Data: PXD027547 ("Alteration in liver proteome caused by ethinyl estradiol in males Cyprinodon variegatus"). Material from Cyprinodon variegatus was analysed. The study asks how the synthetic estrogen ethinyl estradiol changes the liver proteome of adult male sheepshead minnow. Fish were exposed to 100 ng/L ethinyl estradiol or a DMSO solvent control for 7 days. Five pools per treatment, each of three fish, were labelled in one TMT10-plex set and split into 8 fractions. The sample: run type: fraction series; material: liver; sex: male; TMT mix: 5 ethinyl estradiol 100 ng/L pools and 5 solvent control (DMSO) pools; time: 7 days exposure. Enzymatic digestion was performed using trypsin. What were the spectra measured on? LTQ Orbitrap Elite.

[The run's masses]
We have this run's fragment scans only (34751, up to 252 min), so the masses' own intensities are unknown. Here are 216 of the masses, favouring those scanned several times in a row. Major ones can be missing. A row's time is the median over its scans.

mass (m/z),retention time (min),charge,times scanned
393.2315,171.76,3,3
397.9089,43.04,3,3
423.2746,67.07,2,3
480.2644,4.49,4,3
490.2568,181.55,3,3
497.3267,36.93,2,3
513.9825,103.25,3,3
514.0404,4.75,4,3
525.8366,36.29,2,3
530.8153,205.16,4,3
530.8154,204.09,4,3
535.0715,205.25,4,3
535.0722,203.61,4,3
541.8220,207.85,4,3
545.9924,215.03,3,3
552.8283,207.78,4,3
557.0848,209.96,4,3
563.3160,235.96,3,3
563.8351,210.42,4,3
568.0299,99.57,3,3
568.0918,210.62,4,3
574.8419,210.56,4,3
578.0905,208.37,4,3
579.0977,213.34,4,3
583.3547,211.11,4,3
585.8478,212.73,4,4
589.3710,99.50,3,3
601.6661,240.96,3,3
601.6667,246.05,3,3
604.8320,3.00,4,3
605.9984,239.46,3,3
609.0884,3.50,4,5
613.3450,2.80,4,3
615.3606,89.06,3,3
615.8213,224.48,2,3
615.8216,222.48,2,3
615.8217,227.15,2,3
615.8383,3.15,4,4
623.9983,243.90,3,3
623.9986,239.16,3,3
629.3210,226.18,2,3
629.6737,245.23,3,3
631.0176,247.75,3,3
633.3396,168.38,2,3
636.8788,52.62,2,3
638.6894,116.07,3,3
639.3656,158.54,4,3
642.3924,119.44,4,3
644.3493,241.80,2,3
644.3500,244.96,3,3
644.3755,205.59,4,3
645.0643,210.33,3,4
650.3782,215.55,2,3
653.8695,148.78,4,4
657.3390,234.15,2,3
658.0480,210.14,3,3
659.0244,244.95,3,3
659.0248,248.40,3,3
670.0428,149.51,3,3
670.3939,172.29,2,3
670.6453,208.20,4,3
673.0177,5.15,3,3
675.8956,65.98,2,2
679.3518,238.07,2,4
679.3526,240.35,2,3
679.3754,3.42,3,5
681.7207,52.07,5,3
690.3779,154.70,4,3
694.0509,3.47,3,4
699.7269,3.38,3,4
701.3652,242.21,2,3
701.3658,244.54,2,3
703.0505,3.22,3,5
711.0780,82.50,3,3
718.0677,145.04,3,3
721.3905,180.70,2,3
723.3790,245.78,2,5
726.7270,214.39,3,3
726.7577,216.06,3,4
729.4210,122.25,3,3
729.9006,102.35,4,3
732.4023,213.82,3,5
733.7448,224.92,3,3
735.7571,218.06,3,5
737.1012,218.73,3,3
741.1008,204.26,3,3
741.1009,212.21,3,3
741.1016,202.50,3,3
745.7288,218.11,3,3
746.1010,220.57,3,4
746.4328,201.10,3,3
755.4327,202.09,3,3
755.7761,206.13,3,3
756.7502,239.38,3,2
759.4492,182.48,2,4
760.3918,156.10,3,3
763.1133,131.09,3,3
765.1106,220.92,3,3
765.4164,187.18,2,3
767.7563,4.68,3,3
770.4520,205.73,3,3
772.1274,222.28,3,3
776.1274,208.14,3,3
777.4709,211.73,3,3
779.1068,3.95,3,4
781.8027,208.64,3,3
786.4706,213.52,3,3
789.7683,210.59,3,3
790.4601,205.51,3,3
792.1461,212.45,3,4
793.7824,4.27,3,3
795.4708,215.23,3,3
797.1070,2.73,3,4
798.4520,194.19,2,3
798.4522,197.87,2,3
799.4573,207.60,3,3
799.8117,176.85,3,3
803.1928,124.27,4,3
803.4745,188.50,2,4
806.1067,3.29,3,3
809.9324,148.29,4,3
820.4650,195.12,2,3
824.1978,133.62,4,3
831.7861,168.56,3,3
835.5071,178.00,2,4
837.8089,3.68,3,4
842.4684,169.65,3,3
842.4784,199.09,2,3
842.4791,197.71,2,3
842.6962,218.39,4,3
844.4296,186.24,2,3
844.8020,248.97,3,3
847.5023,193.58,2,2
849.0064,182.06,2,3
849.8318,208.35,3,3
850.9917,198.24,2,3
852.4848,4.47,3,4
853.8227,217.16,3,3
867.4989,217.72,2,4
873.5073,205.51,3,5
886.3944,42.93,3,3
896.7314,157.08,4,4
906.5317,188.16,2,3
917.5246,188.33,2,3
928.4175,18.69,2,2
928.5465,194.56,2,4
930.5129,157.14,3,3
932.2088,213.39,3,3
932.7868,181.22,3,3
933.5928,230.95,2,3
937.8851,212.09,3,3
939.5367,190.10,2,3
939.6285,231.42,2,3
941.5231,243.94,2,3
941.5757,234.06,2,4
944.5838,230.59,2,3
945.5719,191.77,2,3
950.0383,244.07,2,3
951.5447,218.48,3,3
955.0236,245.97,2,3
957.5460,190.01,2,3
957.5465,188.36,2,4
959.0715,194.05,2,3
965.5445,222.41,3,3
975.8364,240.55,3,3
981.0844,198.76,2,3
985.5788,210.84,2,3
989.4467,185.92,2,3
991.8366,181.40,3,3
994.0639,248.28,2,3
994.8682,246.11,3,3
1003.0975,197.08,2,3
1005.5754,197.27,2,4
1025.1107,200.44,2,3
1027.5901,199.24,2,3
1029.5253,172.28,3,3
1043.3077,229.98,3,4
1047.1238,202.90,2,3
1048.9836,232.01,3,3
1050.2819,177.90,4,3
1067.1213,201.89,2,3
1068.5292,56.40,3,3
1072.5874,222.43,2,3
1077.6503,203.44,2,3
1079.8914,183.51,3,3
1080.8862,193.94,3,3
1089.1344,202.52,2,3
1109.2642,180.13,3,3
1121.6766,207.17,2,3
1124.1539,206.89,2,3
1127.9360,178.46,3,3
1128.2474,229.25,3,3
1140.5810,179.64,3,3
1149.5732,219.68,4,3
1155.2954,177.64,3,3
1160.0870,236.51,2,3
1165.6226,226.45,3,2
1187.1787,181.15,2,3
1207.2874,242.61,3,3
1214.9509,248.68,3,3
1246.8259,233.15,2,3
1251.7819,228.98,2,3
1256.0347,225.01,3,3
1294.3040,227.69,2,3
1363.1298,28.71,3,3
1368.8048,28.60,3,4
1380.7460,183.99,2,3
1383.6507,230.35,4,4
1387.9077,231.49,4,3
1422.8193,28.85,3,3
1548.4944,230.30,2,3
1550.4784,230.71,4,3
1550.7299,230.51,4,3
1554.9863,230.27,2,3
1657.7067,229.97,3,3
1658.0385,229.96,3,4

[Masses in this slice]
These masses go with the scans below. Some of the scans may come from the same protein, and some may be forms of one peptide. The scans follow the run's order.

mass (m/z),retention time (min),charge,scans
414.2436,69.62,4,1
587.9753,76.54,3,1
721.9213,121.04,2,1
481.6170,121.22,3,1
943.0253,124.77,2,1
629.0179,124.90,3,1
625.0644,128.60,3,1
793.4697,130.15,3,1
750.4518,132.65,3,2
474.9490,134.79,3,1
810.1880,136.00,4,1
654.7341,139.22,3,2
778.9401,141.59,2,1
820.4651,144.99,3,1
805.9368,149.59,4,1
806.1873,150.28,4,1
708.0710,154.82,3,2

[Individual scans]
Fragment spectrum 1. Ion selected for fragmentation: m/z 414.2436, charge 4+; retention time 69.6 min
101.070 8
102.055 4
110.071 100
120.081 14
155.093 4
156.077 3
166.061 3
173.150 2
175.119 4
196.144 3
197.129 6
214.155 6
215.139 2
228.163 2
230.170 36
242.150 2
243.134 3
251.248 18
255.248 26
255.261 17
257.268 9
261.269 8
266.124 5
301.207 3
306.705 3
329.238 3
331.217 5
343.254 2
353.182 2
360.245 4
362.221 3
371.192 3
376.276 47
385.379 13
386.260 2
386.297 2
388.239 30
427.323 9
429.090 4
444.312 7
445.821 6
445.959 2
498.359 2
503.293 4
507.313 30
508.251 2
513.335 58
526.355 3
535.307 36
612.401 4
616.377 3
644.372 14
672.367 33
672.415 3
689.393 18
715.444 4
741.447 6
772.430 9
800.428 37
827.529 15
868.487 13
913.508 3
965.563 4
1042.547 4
Labelled peaks: 376.276 is y1 +K(tmt) | 513.335 is y2 +H | 612.401 is y3 +V | 306.705 is y3^2 | 741.447 is y4 +E | 331.217 is b1 +(tmt)-T | 388.239 is b2 +G | 535.307 is b3 +F | 672.367 is b4 +H | 800.428 is b5 +Q | 913.508 is b6 +L | 1042.547 is b7 +E | 362.221 is y4-H2O^2 | 965.563 is y6-NH3 | 360.245 is a2 | 507.313 is a3 | 644.372 is a4 | 772.430 is a5 | 214.155 is QL-CO internal | 215.139 is LE-CO internal | 242.150 is QL internal | 243.134 is LE internal | 266.124 is HQ internal | 353.182 is QLE-H2O internal | 371.192 is QLE internal | 508.251 is HQLE internal | 101.070 is immonium Q | 102.055 is immonium E | 110.071 is immonium H | 120.081 is immonium F | 230.170 is tag ion
Suggested sequence: (tmt)-TGFHQLEVHK(tmt)
Probability correct: 0.99
From: thiopurine S-methyltransferase (A0A3Q2DSM0)

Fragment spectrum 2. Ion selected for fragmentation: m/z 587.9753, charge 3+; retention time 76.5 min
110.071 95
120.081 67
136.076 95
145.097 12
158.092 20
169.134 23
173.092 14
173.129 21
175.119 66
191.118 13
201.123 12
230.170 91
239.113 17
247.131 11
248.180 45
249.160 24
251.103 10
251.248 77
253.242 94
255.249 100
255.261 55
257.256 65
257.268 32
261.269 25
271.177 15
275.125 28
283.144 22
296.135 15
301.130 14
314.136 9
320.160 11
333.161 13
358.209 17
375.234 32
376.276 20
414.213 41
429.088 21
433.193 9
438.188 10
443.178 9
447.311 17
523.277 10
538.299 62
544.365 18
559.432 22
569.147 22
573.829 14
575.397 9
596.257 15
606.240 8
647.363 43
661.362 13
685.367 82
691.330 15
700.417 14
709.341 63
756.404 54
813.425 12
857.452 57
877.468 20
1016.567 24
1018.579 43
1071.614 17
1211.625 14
Labelled peaks: 175.119 is y1 +R | 375.234 is y3 +SL | 538.299 is y4 +Y | 685.367 is y5 +F | 756.404 is y6 +A | 857.452 is y7 +T | 414.213 is b3 +IYH | 709.341 is b6 +HTG | 158.092 is y1-NH3 | 271.177 is y2-NH3 | 358.209 is y3-NH3 | 691.330 is b6-H2O | 249.160 is a2 | 145.097 is TA-CO internal | 173.092 is TA internal | 173.129 is VT-CO internal | 201.123 is VT internal | 239.113 is HT internal | 247.131 is HH-CO internal | 251.103 is YS internal | 275.125 is HH internal | 296.135 is HTG internal | 301.130 is YH internal | 320.160 is TAF internal | 433.193 is HHTG internal | 438.188 is YHH internal | 110.071 is immonium H | 120.081 is immonium F | 136.076 is immonium Y
Suggested sequence: IYHHTGPVTAFYSLR
Probability correct: 0.99
From: Alanine--glyoxylate aminotransferase (A0A3Q2GMP5)

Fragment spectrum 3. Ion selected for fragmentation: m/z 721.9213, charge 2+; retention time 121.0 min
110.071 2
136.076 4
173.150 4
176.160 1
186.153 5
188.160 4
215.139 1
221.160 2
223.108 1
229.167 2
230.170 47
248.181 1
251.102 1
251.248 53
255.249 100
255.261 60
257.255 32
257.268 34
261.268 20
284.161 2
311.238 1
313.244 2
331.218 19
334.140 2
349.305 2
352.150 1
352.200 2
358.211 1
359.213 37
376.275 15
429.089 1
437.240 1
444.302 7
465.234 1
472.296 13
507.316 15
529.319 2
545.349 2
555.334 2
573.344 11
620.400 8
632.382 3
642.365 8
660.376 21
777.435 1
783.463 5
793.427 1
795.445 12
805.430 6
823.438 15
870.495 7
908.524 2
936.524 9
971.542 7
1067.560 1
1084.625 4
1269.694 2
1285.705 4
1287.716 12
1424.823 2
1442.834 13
Labelled peaks: 376.275 is y1 +K(tmt) | 507.316 is y2 +M | 620.400 is y3 +I | 783.463 is y4 +Y | 870.495 is y5 +S | 971.542 is y6 +T | 1084.625 is y7 +I | 359.213 is b1 +(tmt)-E | 472.296 is b2 +I | 573.344 is b3 +T | 660.376 is b4 +S | 823.438 is b5 +Y | 936.524 is b6 +I | 1067.560 is b7 +M | 555.334 is b3-H2O | 642.365 is b4-H2O | 805.430 is b5-H2O | 331.218 is a1 | 444.302 is a2 | 545.349 is a3 | 632.382 is a4 | 795.445 is a5 | 908.524 is a6 | 1442.834 is parent | 334.140 is TSY-H2O internal | 352.150 is TSY internal | 465.234 is ITSY internal | 136.076 is immonium Y | 230.170 is tag ion
Suggested sequence: (tmt)-EITSYIMK(tmt)
Probability correct: 0.99
From: Alanine--glyoxylate aminotransferase (A0A3Q2GMP5)

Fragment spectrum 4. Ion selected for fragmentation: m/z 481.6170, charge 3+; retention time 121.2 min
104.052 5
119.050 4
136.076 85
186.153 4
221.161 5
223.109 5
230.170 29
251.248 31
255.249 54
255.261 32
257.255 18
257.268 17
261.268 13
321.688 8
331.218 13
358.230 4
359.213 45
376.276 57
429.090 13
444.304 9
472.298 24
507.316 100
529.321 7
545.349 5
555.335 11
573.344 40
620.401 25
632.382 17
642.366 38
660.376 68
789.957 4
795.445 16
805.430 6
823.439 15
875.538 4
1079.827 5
The same neutral mass as scan 3, in a different charge state and at about the same time. The peaks in common include scan 3's b1, b2, b3, b4, b5, y1, y2 and y3.
Labelled peaks: 376.276 is y1 +K(tmt) | 507.316 is y2 +M | 620.401 is y3 +I | 359.213 is b1 +(tmt)-E | 472.298 is b2 +I | 573.344 is b3 +T | 660.376 is b4 +S | 823.439 is b5 +Y | 555.335 is b3-H2O | 642.366 is b4-H2O | 805.430 is b5-H2O | 331.218 is a1 | 444.304 is a2 | 545.349 is a3 | 632.382 is a4 | 795.445 is a5 | 104.052 is immonium M | 136.076 is immonium Y | 230.170 is tag ion
Suggested sequence: (tmt)-EITSYIMK(tmt)
Probability correct: 0.99
From: Alanine--glyoxylate aminotransferase (A0A3Q2GMP5)

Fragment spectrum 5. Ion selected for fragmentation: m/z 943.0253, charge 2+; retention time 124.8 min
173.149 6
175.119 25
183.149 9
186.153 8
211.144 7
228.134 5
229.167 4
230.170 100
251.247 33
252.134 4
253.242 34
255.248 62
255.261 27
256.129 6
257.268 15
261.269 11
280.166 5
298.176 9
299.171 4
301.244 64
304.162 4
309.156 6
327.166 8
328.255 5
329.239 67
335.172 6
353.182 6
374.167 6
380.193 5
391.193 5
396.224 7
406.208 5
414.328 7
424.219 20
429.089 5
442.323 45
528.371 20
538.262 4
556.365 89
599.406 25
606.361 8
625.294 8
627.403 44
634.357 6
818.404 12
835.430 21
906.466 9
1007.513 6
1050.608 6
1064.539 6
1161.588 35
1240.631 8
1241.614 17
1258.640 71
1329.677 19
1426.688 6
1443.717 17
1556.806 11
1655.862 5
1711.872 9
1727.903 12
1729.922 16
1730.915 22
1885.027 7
Labelled peaks: 175.119 is y1 +R | 304.162 is y2 +E | 391.193 is y3 +S | 538.262 is y4 +F | 625.294 is y5 +S | 835.430 is y7 +PI | 906.466 is y8 +A | 1007.513 is y9 +T | 1064.539 is y10 +G | 1161.588 is y11 +P | 1258.640 is y12 +P | 1329.677 is y13 +A | 1443.717 is y14 +N | 1556.806 is y15 +L | 329.239 is b1 +(tmt)-V | 442.323 is b2 +L | 556.365 is b3 +N | 627.403 is b4 +A | 1050.608 is b9 | 374.167 is y3-NH3 | 818.404 is y7-NH3 | 1240.631 is y12-H2O | 1241.614 is y12-NH3 | 1426.688 is y14-NH3 | 301.244 is a1 | 414.328 is a2 | 528.371 is a3 | 599.406 is a4 | 1885.027 is parent | 183.149 is PI-CO internal | 211.144 is PI internal | 228.134 is LN internal | 252.134 is PPG internal | 256.129 is PGT internal | 280.166 is PIS-H2O internal | 298.176 is PIS internal | 299.171 is LNA internal | 327.166 is PGTA internal | 353.182 is PPGT internal | 380.193 is NAPP internal | 396.224 is LNAP internal | 424.219 is PPGTA internal | 230.170 is tag ion
Suggested sequence: (tmt)-VLNAPPGTAPISFSER
Probability correct: 0.99
From: Alanine--glyoxylate aminotransferase (A0A3Q2GMP5)

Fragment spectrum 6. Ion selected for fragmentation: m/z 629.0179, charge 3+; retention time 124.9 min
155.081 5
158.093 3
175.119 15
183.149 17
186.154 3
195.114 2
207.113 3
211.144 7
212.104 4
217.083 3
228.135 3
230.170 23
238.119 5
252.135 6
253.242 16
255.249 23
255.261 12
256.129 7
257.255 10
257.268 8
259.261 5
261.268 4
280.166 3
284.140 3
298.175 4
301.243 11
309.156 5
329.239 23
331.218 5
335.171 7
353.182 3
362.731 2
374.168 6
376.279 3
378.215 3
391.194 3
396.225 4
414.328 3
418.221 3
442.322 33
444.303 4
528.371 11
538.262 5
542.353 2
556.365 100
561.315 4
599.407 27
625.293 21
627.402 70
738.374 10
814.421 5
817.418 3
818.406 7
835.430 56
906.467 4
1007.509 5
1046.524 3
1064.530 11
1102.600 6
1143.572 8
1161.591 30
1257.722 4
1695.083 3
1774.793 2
Same neutral mass as scan 5, at another charge and at about the same time. Recurring here: that scan's y3, y4, y5, y7, y8, y9, y10 and y11.
Labelled peaks: 175.119 is y1 +R | 391.194 is y3 +SE | 538.262 is y4 +F | 625.293 is y5 +S | 738.374 is y6 +I | 835.430 is y7 +P | 418.221 is y7^2 | 906.467 is y8 +A | 1007.509 is y9 +T | 1064.530 is y10 +G | 1161.591 is y11 +P | 329.239 is b1 +(tmt)-V | 442.322 is b2 +L | 556.365 is b3 +N | 627.402 is b4 +A | 158.093 is y1-NH3 | 374.168 is y3-NH3 | 817.418 is y7-H2O | 818.406 is y7-NH3 | 1046.524 is y10-H2O | 1143.572 is y11-H2O | 301.243 is a1 | 414.328 is a2 | 528.371 is a3 | 599.407 is a4 | 155.081 is PG internal | 183.149 is PI-CO internal | 195.114 is PP internal | 211.144 is PI internal | 217.083 is SE internal | 228.135 is LN internal | 238.119 is PGT-H2O internal | 252.135 is PPG internal | 256.129 is PGT internal | 280.166 is PIS-H2O internal | 298.175 is PIS internal | 353.182 is PPGT internal | 396.225 is LNAP internal | 230.170 is tag ion
Suggested sequence: (tmt)-VLNAPPGTAPISFSER
Probability correct: 0.99
From: Alanine--glyoxylate aminotransferase (A0A3Q2GMP5)

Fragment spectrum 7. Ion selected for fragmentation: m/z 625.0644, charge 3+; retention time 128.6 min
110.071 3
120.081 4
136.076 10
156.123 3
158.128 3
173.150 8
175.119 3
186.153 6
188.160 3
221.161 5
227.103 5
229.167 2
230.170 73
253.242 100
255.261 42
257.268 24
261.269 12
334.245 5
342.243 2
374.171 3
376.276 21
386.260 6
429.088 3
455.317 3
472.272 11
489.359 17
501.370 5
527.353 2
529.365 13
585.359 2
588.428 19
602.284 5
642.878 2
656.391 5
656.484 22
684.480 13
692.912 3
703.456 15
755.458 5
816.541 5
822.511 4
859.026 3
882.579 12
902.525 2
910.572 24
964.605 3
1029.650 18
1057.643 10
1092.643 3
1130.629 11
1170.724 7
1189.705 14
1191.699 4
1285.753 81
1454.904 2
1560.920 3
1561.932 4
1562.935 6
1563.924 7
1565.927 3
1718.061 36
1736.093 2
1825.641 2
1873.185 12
Labelled peaks: 376.276 is y1 +K(tmt) | 489.359 is y2 +L | 588.428 is y3 +V | 703.456 is y4 +D | 816.541 is y5 +L | 1092.643 is y7 +EF | 1189.705 is y8 +P | 684.480 is b2 +(tmt)-PK(tmt) | 910.572 is b4 +PE | 1057.643 is b5 +F | 1170.724 is b6 +L | 1285.753 is b7 +D | 692.912 is b8^2 +V | 656.484 is a2 | 882.579 is a4 | 1029.650 is a5 | 1873.185 is parent | 374.171 is PEF internal | 602.284 is PEFLD internal | 120.081 is immonium F | 230.170 is tag ion
Suggested sequence: (tmt)-PK(tmt)PEFLDVLK(tmt)
Probability correct: 0.99
From: Thyroxine-binding globulin (A0A3Q2DP64)

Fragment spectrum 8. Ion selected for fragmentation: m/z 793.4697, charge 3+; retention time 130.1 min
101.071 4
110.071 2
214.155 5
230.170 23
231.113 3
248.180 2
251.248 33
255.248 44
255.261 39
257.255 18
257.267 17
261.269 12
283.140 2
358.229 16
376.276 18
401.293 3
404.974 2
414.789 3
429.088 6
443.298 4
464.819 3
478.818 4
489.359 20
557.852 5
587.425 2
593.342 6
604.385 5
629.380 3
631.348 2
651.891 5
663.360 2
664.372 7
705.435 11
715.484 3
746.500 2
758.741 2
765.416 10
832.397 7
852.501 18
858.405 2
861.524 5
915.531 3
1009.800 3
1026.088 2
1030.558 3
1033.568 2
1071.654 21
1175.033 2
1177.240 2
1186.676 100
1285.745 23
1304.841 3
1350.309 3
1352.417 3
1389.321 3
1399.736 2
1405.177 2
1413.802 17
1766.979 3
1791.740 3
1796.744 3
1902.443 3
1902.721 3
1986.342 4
Labelled peaks: 376.276 is y1 +K(tmt) | 489.359 is y2 +I | 604.385 is y3 +D | 705.435 is y4 +T | 852.501 is y5 +F | 587.425 is b1 +(tmt)-K(tmt) | 715.484 is b2 +Q | 414.789 is b3^2 +I | 443.298 is b4^2 +G | 478.818 is b5^2 +A | 1071.654 is b6 +D | 1186.676 is b7 +D | 1285.745 is b8 +V | 1413.802 is b9 +Q | 101.071 is immonium Q | 230.170 is tag ion
Suggested sequence: (tmt)-K(tmt)QIGADDVQIFTDIK(tmt)
Probability correct: 0.99
From: Zgc:162297 (A0A3Q2DG21)

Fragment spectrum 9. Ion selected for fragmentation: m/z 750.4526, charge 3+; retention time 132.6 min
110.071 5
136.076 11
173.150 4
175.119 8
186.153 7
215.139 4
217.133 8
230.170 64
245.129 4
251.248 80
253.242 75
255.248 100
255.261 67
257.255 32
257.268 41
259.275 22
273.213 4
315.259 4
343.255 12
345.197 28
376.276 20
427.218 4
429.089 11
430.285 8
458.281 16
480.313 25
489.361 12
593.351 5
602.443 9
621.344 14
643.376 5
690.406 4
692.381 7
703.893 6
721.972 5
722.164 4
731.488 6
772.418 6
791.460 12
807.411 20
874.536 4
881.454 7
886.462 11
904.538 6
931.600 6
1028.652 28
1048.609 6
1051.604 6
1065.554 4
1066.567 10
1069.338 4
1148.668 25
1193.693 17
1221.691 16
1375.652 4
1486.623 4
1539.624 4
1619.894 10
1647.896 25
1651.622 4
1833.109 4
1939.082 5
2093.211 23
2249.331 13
Labelled peaks: 376.276 is y1 +K(tmt) | 489.361 is y2 +L | 602.443 is y3 +L | 731.488 is y4 +E | 931.600 is y6 +SL | 1028.652 is y7 +P | 721.972 is y9^2 +GK(tmt) | 345.197 is b1 +(tmt)-D | 458.281 is b2 +L | 621.344 is b3 +Y | 692.381 is b4 +A | 807.411 is b5 +D | 1221.691 is b7 +GK(tmt) | 1647.896 is b11 | 430.285 is a2 | 593.351 is a3 | 1193.693 is a7 | 1619.894 is a11 | 2249.331 is parent | 427.218 is PSLE internal | 136.076 is immonium Y | 230.170 is tag ion
Suggested sequence: (tmt)-DLYADGK(tmt)PSLELLK(tmt)
Probability correct: 0.99
From: Serine/threonine-protein phosphatase (A0A3Q2DVF5)
Likely also present: (tmt)-IHYENNTPFLTITSITR (3+), giving 175.119 is y1 | 480.313 is b2 | 643.376 is b3 | 772.418 is b4 | 791.460 is y7 | 886.462 is b5 | 1148.668 is y10

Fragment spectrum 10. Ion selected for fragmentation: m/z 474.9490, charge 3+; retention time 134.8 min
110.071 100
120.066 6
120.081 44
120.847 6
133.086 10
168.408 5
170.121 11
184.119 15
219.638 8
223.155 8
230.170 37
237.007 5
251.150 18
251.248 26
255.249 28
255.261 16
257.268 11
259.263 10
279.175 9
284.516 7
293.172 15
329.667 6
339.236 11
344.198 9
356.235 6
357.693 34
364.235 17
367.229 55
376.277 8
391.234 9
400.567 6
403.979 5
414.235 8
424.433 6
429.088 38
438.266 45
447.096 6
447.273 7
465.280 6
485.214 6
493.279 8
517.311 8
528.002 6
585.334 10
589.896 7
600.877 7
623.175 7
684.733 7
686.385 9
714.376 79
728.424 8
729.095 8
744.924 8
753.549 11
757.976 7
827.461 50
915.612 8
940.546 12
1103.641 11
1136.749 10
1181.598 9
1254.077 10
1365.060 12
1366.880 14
Labelled peaks: 120.066 is y1 +T | 367.229 is b1 +(tmt)-H | 184.119 is b1^2 | 438.266 is b2 +A | 219.638 is b2^2 | 585.334 is b3 +F | 293.172 is b3^2 | 714.376 is b4 +E | 357.693 is b4^2 | 827.461 is b5 +I | 414.235 is b5^2 | 940.546 is b6 +I | 465.280 is y4-H2O | 339.236 is a1 | 686.385 is a4 | 223.155 is IH-CO internal | 251.150 is IH internal | 364.235 is IIH internal | 493.279 is EIIH internal | 110.071 is immonium H | 120.081 is immonium F | 230.170 is tag ion
Suggested sequence: (tmt)-HAFEIIHLLT
Probability correct: 0.99
From: Ribosomal protein S5 (RPS5, A0A3Q2EK62)

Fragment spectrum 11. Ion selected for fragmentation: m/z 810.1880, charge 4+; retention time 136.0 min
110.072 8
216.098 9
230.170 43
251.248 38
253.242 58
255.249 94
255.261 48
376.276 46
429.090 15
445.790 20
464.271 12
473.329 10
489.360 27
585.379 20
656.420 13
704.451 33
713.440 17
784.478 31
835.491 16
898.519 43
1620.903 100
Labelled peaks: 376.276 is y1 +K(tmt) | 489.360 is y2 +I | 704.451 is y4 +SQ | 835.491 is y5 +M | 585.379 is b3 +(tmt)-ILE | 656.420 is b4 +A | 713.440 is b5 +G | 784.478 is b6 +A | 898.519 is b7 +N | 110.072 is immonium H | 230.170 is tag ion
Suggested sequence: (tmt)-ILEAGANPVIGHM(ox)HPETFEIMSQIK(tmt) isolated at M+1
Probability correct: 0.45
Runners-up: (tmt)-ILEAGANP(ox)VIGHMHPETFEIMSQIK(tmt) isolated at M+1 [0.20]; (tmt)-ILEAGANPVIGHMHP(ox)ETFEIMSQIK(tmt) isolated at M+1 [0.20]; none of these [0.15]
The site of the modification is ambiguous.
From: Alanine--glyoxylate aminotransferase (A0A3Q2GMP5)

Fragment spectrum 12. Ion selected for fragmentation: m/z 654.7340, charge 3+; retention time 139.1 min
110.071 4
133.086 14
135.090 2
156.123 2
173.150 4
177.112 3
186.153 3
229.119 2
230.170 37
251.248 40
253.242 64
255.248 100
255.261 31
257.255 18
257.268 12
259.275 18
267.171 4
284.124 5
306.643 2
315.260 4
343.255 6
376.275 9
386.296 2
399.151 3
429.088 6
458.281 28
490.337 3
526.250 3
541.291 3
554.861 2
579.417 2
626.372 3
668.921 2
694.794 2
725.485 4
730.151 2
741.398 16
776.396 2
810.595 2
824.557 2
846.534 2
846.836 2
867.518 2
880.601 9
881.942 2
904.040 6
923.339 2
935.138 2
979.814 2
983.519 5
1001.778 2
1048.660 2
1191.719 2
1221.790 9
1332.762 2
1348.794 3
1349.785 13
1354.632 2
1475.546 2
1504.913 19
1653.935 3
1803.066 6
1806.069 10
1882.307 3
Labelled peaks: 376.275 is y1 +K(tmt) | 880.601 is y3 +FK(tmt) | 490.337 is y4^2 +V | 554.861 is y5^2 +E | 1221.790 is y6 +L | 668.921 is y7^2 +D | 1504.913 is y9 +PA | 343.255 is b1 +(tmt)-L | 458.281 is b2 +D | 626.372 is b4 +PA | 741.398 is b5 +D | 983.519 is b7 +LE | 315.260 is a1 | 230.170 is tag ion
Suggested sequence: (tmt)-LDPADLEVFK(tmt)K(tmt)
Probability correct: 0.99
From: Uncharacterized LOC107084537 (A0A3Q2EHY8)

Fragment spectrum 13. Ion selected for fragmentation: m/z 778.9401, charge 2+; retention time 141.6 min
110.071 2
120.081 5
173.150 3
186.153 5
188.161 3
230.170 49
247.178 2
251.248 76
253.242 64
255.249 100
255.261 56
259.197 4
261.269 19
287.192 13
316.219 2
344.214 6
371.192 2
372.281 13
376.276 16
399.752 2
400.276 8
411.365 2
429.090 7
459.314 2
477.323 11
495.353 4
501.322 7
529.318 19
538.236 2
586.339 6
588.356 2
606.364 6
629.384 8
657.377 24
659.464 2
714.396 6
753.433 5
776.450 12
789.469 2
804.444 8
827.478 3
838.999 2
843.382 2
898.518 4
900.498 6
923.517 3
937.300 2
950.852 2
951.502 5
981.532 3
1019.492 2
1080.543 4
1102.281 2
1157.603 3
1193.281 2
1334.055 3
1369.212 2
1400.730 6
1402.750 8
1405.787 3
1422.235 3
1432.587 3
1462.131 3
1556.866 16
Labelled peaks: 376.276 is y1 +K(tmt) | 477.323 is y2 +T | 606.364 is y3 +E | 753.433 is y4 +F | 900.498 is y5 +F | 1157.603 is y7 +EQ | 287.192 is b1 +(tmt)-G | 400.276 is b2 +L | 529.318 is b3 +E | 657.377 is b4 +Q | 804.444 is b5 +F | 459.314 is y2-H2O | 588.356 is y3-H2O | 259.197 is a1 | 372.281 is a2 | 501.322 is a3 | 629.384 is a4 | 776.450 is a5 | 1556.866 is parent | 371.192 is LEQ internal | 120.081 is immonium F | 230.170 is tag ion
Suggested sequence: (tmt)-GLEQFFETK(tmt)
Probability correct: 0.99
From: UDP-glucuronosyltransferase (A0A3Q2ED35)

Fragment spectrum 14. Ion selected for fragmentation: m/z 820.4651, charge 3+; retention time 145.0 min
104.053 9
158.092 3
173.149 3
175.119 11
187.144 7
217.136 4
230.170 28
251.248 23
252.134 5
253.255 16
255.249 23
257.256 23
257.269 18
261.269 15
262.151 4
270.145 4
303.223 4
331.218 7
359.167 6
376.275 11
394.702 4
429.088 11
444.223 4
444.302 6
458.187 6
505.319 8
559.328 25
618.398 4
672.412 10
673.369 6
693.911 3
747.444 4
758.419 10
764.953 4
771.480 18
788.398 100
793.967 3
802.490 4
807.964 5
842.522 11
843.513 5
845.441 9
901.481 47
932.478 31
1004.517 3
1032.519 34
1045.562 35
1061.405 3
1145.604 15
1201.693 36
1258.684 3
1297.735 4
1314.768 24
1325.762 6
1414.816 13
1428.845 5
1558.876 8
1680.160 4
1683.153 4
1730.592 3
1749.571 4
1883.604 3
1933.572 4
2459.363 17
Labelled peaks: 376.275 is y1 +K(tmt) | 505.319 is y2 +E | 618.398 is y3 +I | 747.444 is y4 +E | 559.328 is b3 +(tmt)-VET | 672.412 is b4 +I | 771.480 is b5 +V | 842.522 is b6 +A | 2459.363 is parent | 230.170 is tag ion
Suggested sequence: (tmt)-VETIVAPPGGYLTNAEIEK(tmt)
Probability correct: 0.90
From: Alanine--glyoxylate aminotransferase (A0A3Q2GMP5)

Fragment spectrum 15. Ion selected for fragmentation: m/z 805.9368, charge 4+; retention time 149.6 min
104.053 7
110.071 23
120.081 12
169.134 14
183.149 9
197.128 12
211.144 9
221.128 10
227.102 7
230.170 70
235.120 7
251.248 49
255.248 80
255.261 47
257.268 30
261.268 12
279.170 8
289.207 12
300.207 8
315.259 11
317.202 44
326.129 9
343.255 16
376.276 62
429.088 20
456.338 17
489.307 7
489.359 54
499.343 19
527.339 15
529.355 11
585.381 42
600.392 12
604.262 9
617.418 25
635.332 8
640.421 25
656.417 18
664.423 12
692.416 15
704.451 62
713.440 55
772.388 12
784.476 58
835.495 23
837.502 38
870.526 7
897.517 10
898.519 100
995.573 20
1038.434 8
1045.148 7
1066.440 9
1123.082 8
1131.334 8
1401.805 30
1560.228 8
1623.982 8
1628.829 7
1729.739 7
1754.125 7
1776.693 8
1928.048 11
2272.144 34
Labelled peaks: 376.276 is y1 +K(tmt) | 489.359 is y2 +I | 617.418 is y3 +Q | 704.451 is y4 +S | 835.495 is y5 +M | 343.255 is b1 +(tmt)-I | 456.338 is b2 +L | 585.381 is b3 +E | 656.417 is b4 +A | 713.440 is b5 +G | 784.476 is b6 +A | 898.519 is b7 +N | 995.573 is b8 +P | 1401.805 is b12 | 600.392 is y3-NH3 | 315.259 is a1 | 870.526 is a7 | 169.134 is PV-CO internal | 197.128 is PV internal | 227.102 is PE internal | 235.120 is HP internal | 326.129 is GHM internal | 604.262 is PETFE internal | 635.332 is PVIGHM internal | 104.053 is immonium M | 110.071 is immonium H | 120.081 is immonium F | 230.170 is tag ion
Suggested sequence: (tmt)-ILEAGANPVIGHMHPETFEIMSQIK(tmt)
Probability correct: 0.99
From: Alanine--glyoxylate aminotransferase (A0A3Q2GMP5)

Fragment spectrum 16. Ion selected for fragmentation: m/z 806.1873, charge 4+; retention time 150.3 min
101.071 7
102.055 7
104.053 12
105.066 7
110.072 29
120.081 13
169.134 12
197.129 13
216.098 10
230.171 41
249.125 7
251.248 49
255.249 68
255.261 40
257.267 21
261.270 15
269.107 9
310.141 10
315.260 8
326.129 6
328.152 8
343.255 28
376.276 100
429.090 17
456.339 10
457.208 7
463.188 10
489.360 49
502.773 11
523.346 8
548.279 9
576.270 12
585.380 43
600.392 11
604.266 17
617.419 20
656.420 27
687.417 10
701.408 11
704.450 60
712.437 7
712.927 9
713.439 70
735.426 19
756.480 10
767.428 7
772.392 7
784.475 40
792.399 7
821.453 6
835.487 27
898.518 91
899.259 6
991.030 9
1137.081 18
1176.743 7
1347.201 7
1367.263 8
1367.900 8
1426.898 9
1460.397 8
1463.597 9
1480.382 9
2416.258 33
Labelled peaks: 376.276 is y1 +K(tmt) | 489.360 is y2 +I | 617.419 is y3 +Q | 704.450 is y4 +S | 835.487 is y5 +M | 343.255 is b1 +(tmt)-I | 456.339 is b2 +L | 585.380 is b3 +E | 656.420 is b4 +A | 713.439 is b5 +G | 784.475 is b6 +A | 898.518 is b7 +N | 701.408 is b12^2 | 1137.081 is b19^2 | 600.392 is y3-NH3 | 687.417 is y4-NH3 | 315.260 is a1 | 756.480 is a6 | 169.134 is PV-CO internal | 197.129 is PV internal | 216.098 is SQ internal | 249.125 is TF internal | 269.107 is HM internal | 310.141 is PET-H2O internal | 326.129 is GHM internal | 328.152 is PET internal | 463.188 is GHMH internal | 604.266 is PETFE internal | 101.071 is immonium Q | 102.055 is immonium E | 104.053 is immonium M | 110.072 is immonium H | 120.081 is immonium F | 230.171 is tag ion
Suggested sequence: (tmt)-ILEAGANPVIGHMHPETFEIMSQIK(tmt) isolated at M+1
Probability correct: 0.99
From: Alanine--glyoxylate aminotransferase (A0A3Q2GMP5)

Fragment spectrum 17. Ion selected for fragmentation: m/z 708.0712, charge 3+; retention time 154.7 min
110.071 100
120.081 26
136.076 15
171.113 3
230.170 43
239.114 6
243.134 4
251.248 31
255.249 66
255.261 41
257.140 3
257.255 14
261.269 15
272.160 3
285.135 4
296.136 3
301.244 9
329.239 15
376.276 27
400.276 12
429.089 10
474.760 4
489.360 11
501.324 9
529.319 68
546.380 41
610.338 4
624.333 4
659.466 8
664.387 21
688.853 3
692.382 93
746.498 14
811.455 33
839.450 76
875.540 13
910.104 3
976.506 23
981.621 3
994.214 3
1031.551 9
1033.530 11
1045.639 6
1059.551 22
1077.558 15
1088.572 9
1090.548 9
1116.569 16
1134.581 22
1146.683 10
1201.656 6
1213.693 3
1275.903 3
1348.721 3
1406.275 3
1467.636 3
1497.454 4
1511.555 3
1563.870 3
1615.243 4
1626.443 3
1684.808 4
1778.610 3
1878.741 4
Labelled peaks: 376.276 is y1 +K(tmt) | 489.360 is y2 +L | 546.380 is y3 +G | 659.466 is y4 +L | 746.498 is y5 +S | 875.540 is y6 +E | 1045.639 is y8 +GL | 1146.683 is y9 +T | 329.239 is b1 +(tmt)-V | 400.276 is b2 +A | 529.319 is b3 +E | 692.382 is b4 +Y | 839.450 is b5 +F | 976.506 is b6 +H | 1077.558 is b7 +T | 1134.581 is b8 +G | 624.333 is b9^2 +L | 688.853 is b10^2 +E | 1059.551 is b7-H2O | 1116.569 is b8-H2O | 301.244 is a1 | 501.324 is a3 | 664.387 is a4 | 811.455 is a5 | 171.113 is GL internal | 239.114 is HT internal | 243.134 is LE internal | 257.140 is FH-CO internal | 272.160 is TGL internal | 285.135 is FH internal | 296.136 is HTG internal | 110.071 is immonium H | 120.081 is immonium F | 136.076 is immonium Y | 230.170 is tag ion
Suggested sequence: (tmt)-VAEYFHTGLESLGLK(tmt)
Probability correct: 0.99
From: Alanine--glyoxylate aminotransferase (A0A3Q2GMP5)

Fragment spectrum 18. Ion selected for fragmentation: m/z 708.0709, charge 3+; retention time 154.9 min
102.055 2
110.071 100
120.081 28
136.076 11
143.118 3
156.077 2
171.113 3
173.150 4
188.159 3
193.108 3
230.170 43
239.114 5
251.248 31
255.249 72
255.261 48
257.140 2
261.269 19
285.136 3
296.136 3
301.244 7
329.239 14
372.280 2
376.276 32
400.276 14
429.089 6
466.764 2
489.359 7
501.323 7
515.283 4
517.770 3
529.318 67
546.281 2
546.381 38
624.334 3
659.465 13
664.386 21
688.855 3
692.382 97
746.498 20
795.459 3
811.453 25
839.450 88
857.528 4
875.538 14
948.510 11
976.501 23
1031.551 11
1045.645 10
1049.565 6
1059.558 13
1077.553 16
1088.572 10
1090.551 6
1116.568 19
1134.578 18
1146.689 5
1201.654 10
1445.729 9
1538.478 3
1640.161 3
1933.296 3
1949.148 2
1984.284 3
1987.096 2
Same precursor as scan 17 and at about the same time. The peaks in common include scan 17's y1, y2, y3, y4, y5, y6, y8 and y9.
Labelled peaks: 376.276 is y1 +K(tmt) | 489.359 is y2 +L | 546.381 is y3 +G | 659.465 is y4 +L | 746.498 is y5 +S | 875.538 is y6 +E | 1045.645 is y8 +GL | 1146.689 is y9 +T | 329.239 is b1 +(tmt)-V | 400.276 is b2 +A | 529.318 is b3 +E | 692.382 is b4 +Y | 839.450 is b5 +F | 976.501 is b6 +H | 1077.553 is b7 +T | 1134.578 is b8 +G | 624.334 is b9^2 +L | 688.855 is b10^2 +E | 857.528 is y6-H2O | 1116.568 is b8-H2O | 1445.729 is b11-H2O | 301.244 is a1 | 372.280 is a2 | 501.323 is a3 | 664.386 is a4 | 811.453 is a5 | 948.510 is a6 | 1049.565 is a7 | 143.118 is GL-CO internal | 171.113 is GL internal | 239.114 is HT internal | 257.140 is FH-CO internal | 285.136 is FH internal | 296.136 is HTG internal | 102.055 is immonium E | 110.071 is immonium H | 120.081 is immonium F | 136.076 is immonium Y | 230.170 is tag ion
Suggested sequence: (tmt)-VAEYFHTGLESLGLK(tmt)
Probability correct: 0.99
From: Alanine--glyoxylate aminotransferase (A0A3Q2GMP5)

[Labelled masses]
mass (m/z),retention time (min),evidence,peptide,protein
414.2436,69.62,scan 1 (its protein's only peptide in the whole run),(tmt)-TGFHQLEVHK(tmt),thiopurine S-methyltransferase (A0A3Q2DSM0) (rests on one peptide)
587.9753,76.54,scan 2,IYHHTGPVTAFYSLR,Alanine--glyoxylate aminotransferase (A0A3Q2GMP5)
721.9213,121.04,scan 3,(tmt)-EITSYIMK(tmt),Alanine--glyoxylate aminotransferase (A0A3Q2GMP5)
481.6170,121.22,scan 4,(tmt)-EITSYIMK(tmt),Alanine--glyoxylate aminotransferase (A0A3Q2GMP5)
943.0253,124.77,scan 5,(tmt)-VLNAPPGTAPISFSER,Alanine--glyoxylate aminotransferase (A0A3Q2GMP5)
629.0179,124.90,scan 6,(tmt)-VLNAPPGTAPISFSER,Alanine--glyoxylate aminotransferase (A0A3Q2GMP5)
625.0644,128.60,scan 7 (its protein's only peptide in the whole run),(tmt)-PK(tmt)PEFLDVLK(tmt),Thyroxine-binding globulin (A0A3Q2DP64) (rests on one peptide)
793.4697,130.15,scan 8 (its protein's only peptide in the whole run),(tmt)-K(tmt)QIGADDVQIFTDIK(tmt),Zgc:162297 (A0A3Q2DG21) (rests on one peptide)
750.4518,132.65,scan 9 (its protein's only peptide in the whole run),(tmt)-DLYADGK(tmt)PSLELLK(tmt),Serine/threonine-protein phosphatase (A0A3Q2DVF5) (rests on one peptide)
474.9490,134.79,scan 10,(tmt)-HAFEIIHLLT,RPS5
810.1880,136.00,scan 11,(tmt)-ILEAGANPVIGHM(ox)HPETFEIMSQIK(tmt) isolated at M+1 (site uncertain),Alanine--glyoxylate aminotransferase (A0A3Q2GMP5)
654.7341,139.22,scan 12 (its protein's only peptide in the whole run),(tmt)-LDPADLEVFK(tmt)K(tmt),Uncharacterized LOC107084537 (A0A3Q2EHY8) (rests on one peptide)
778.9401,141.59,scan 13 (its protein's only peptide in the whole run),(tmt)-GLEQFFETK(tmt),UDP-glucuronosyltransferase (A0A3Q2ED35) (rests on one peptide)
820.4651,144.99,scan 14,(tmt)-VETIVAPPGGYLTNAEIEK(tmt),Alanine--glyoxylate aminotransferase (A0A3Q2GMP5)
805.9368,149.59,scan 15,(tmt)-ILEAGANPVIGHMHPETFEIMSQIK(tmt),Alanine--glyoxylate aminotransferase (A0A3Q2GMP5)
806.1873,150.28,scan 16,(tmt)-ILEAGANPVIGHMHPETFEIMSQIK(tmt) isolated at M+1,Alanine--glyoxylate aminotransferase (A0A3Q2GMP5)
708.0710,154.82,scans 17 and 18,(tmt)-VAEYFHTGLESLGLK(tmt),Alanine--glyoxylate aminotransferase (A0A3Q2GMP5)

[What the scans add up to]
- Scans 2, 3, 4, 5, 6, 11, 14, 15, 16, 17 and 18: 6 peptides of Alanine--glyoxylate aminotransferase (A0A3Q2GMP5). These scans cover residues 35-59, 121-139, 208-223, 258-272, 293-307 and 333-340 of its 391 residues.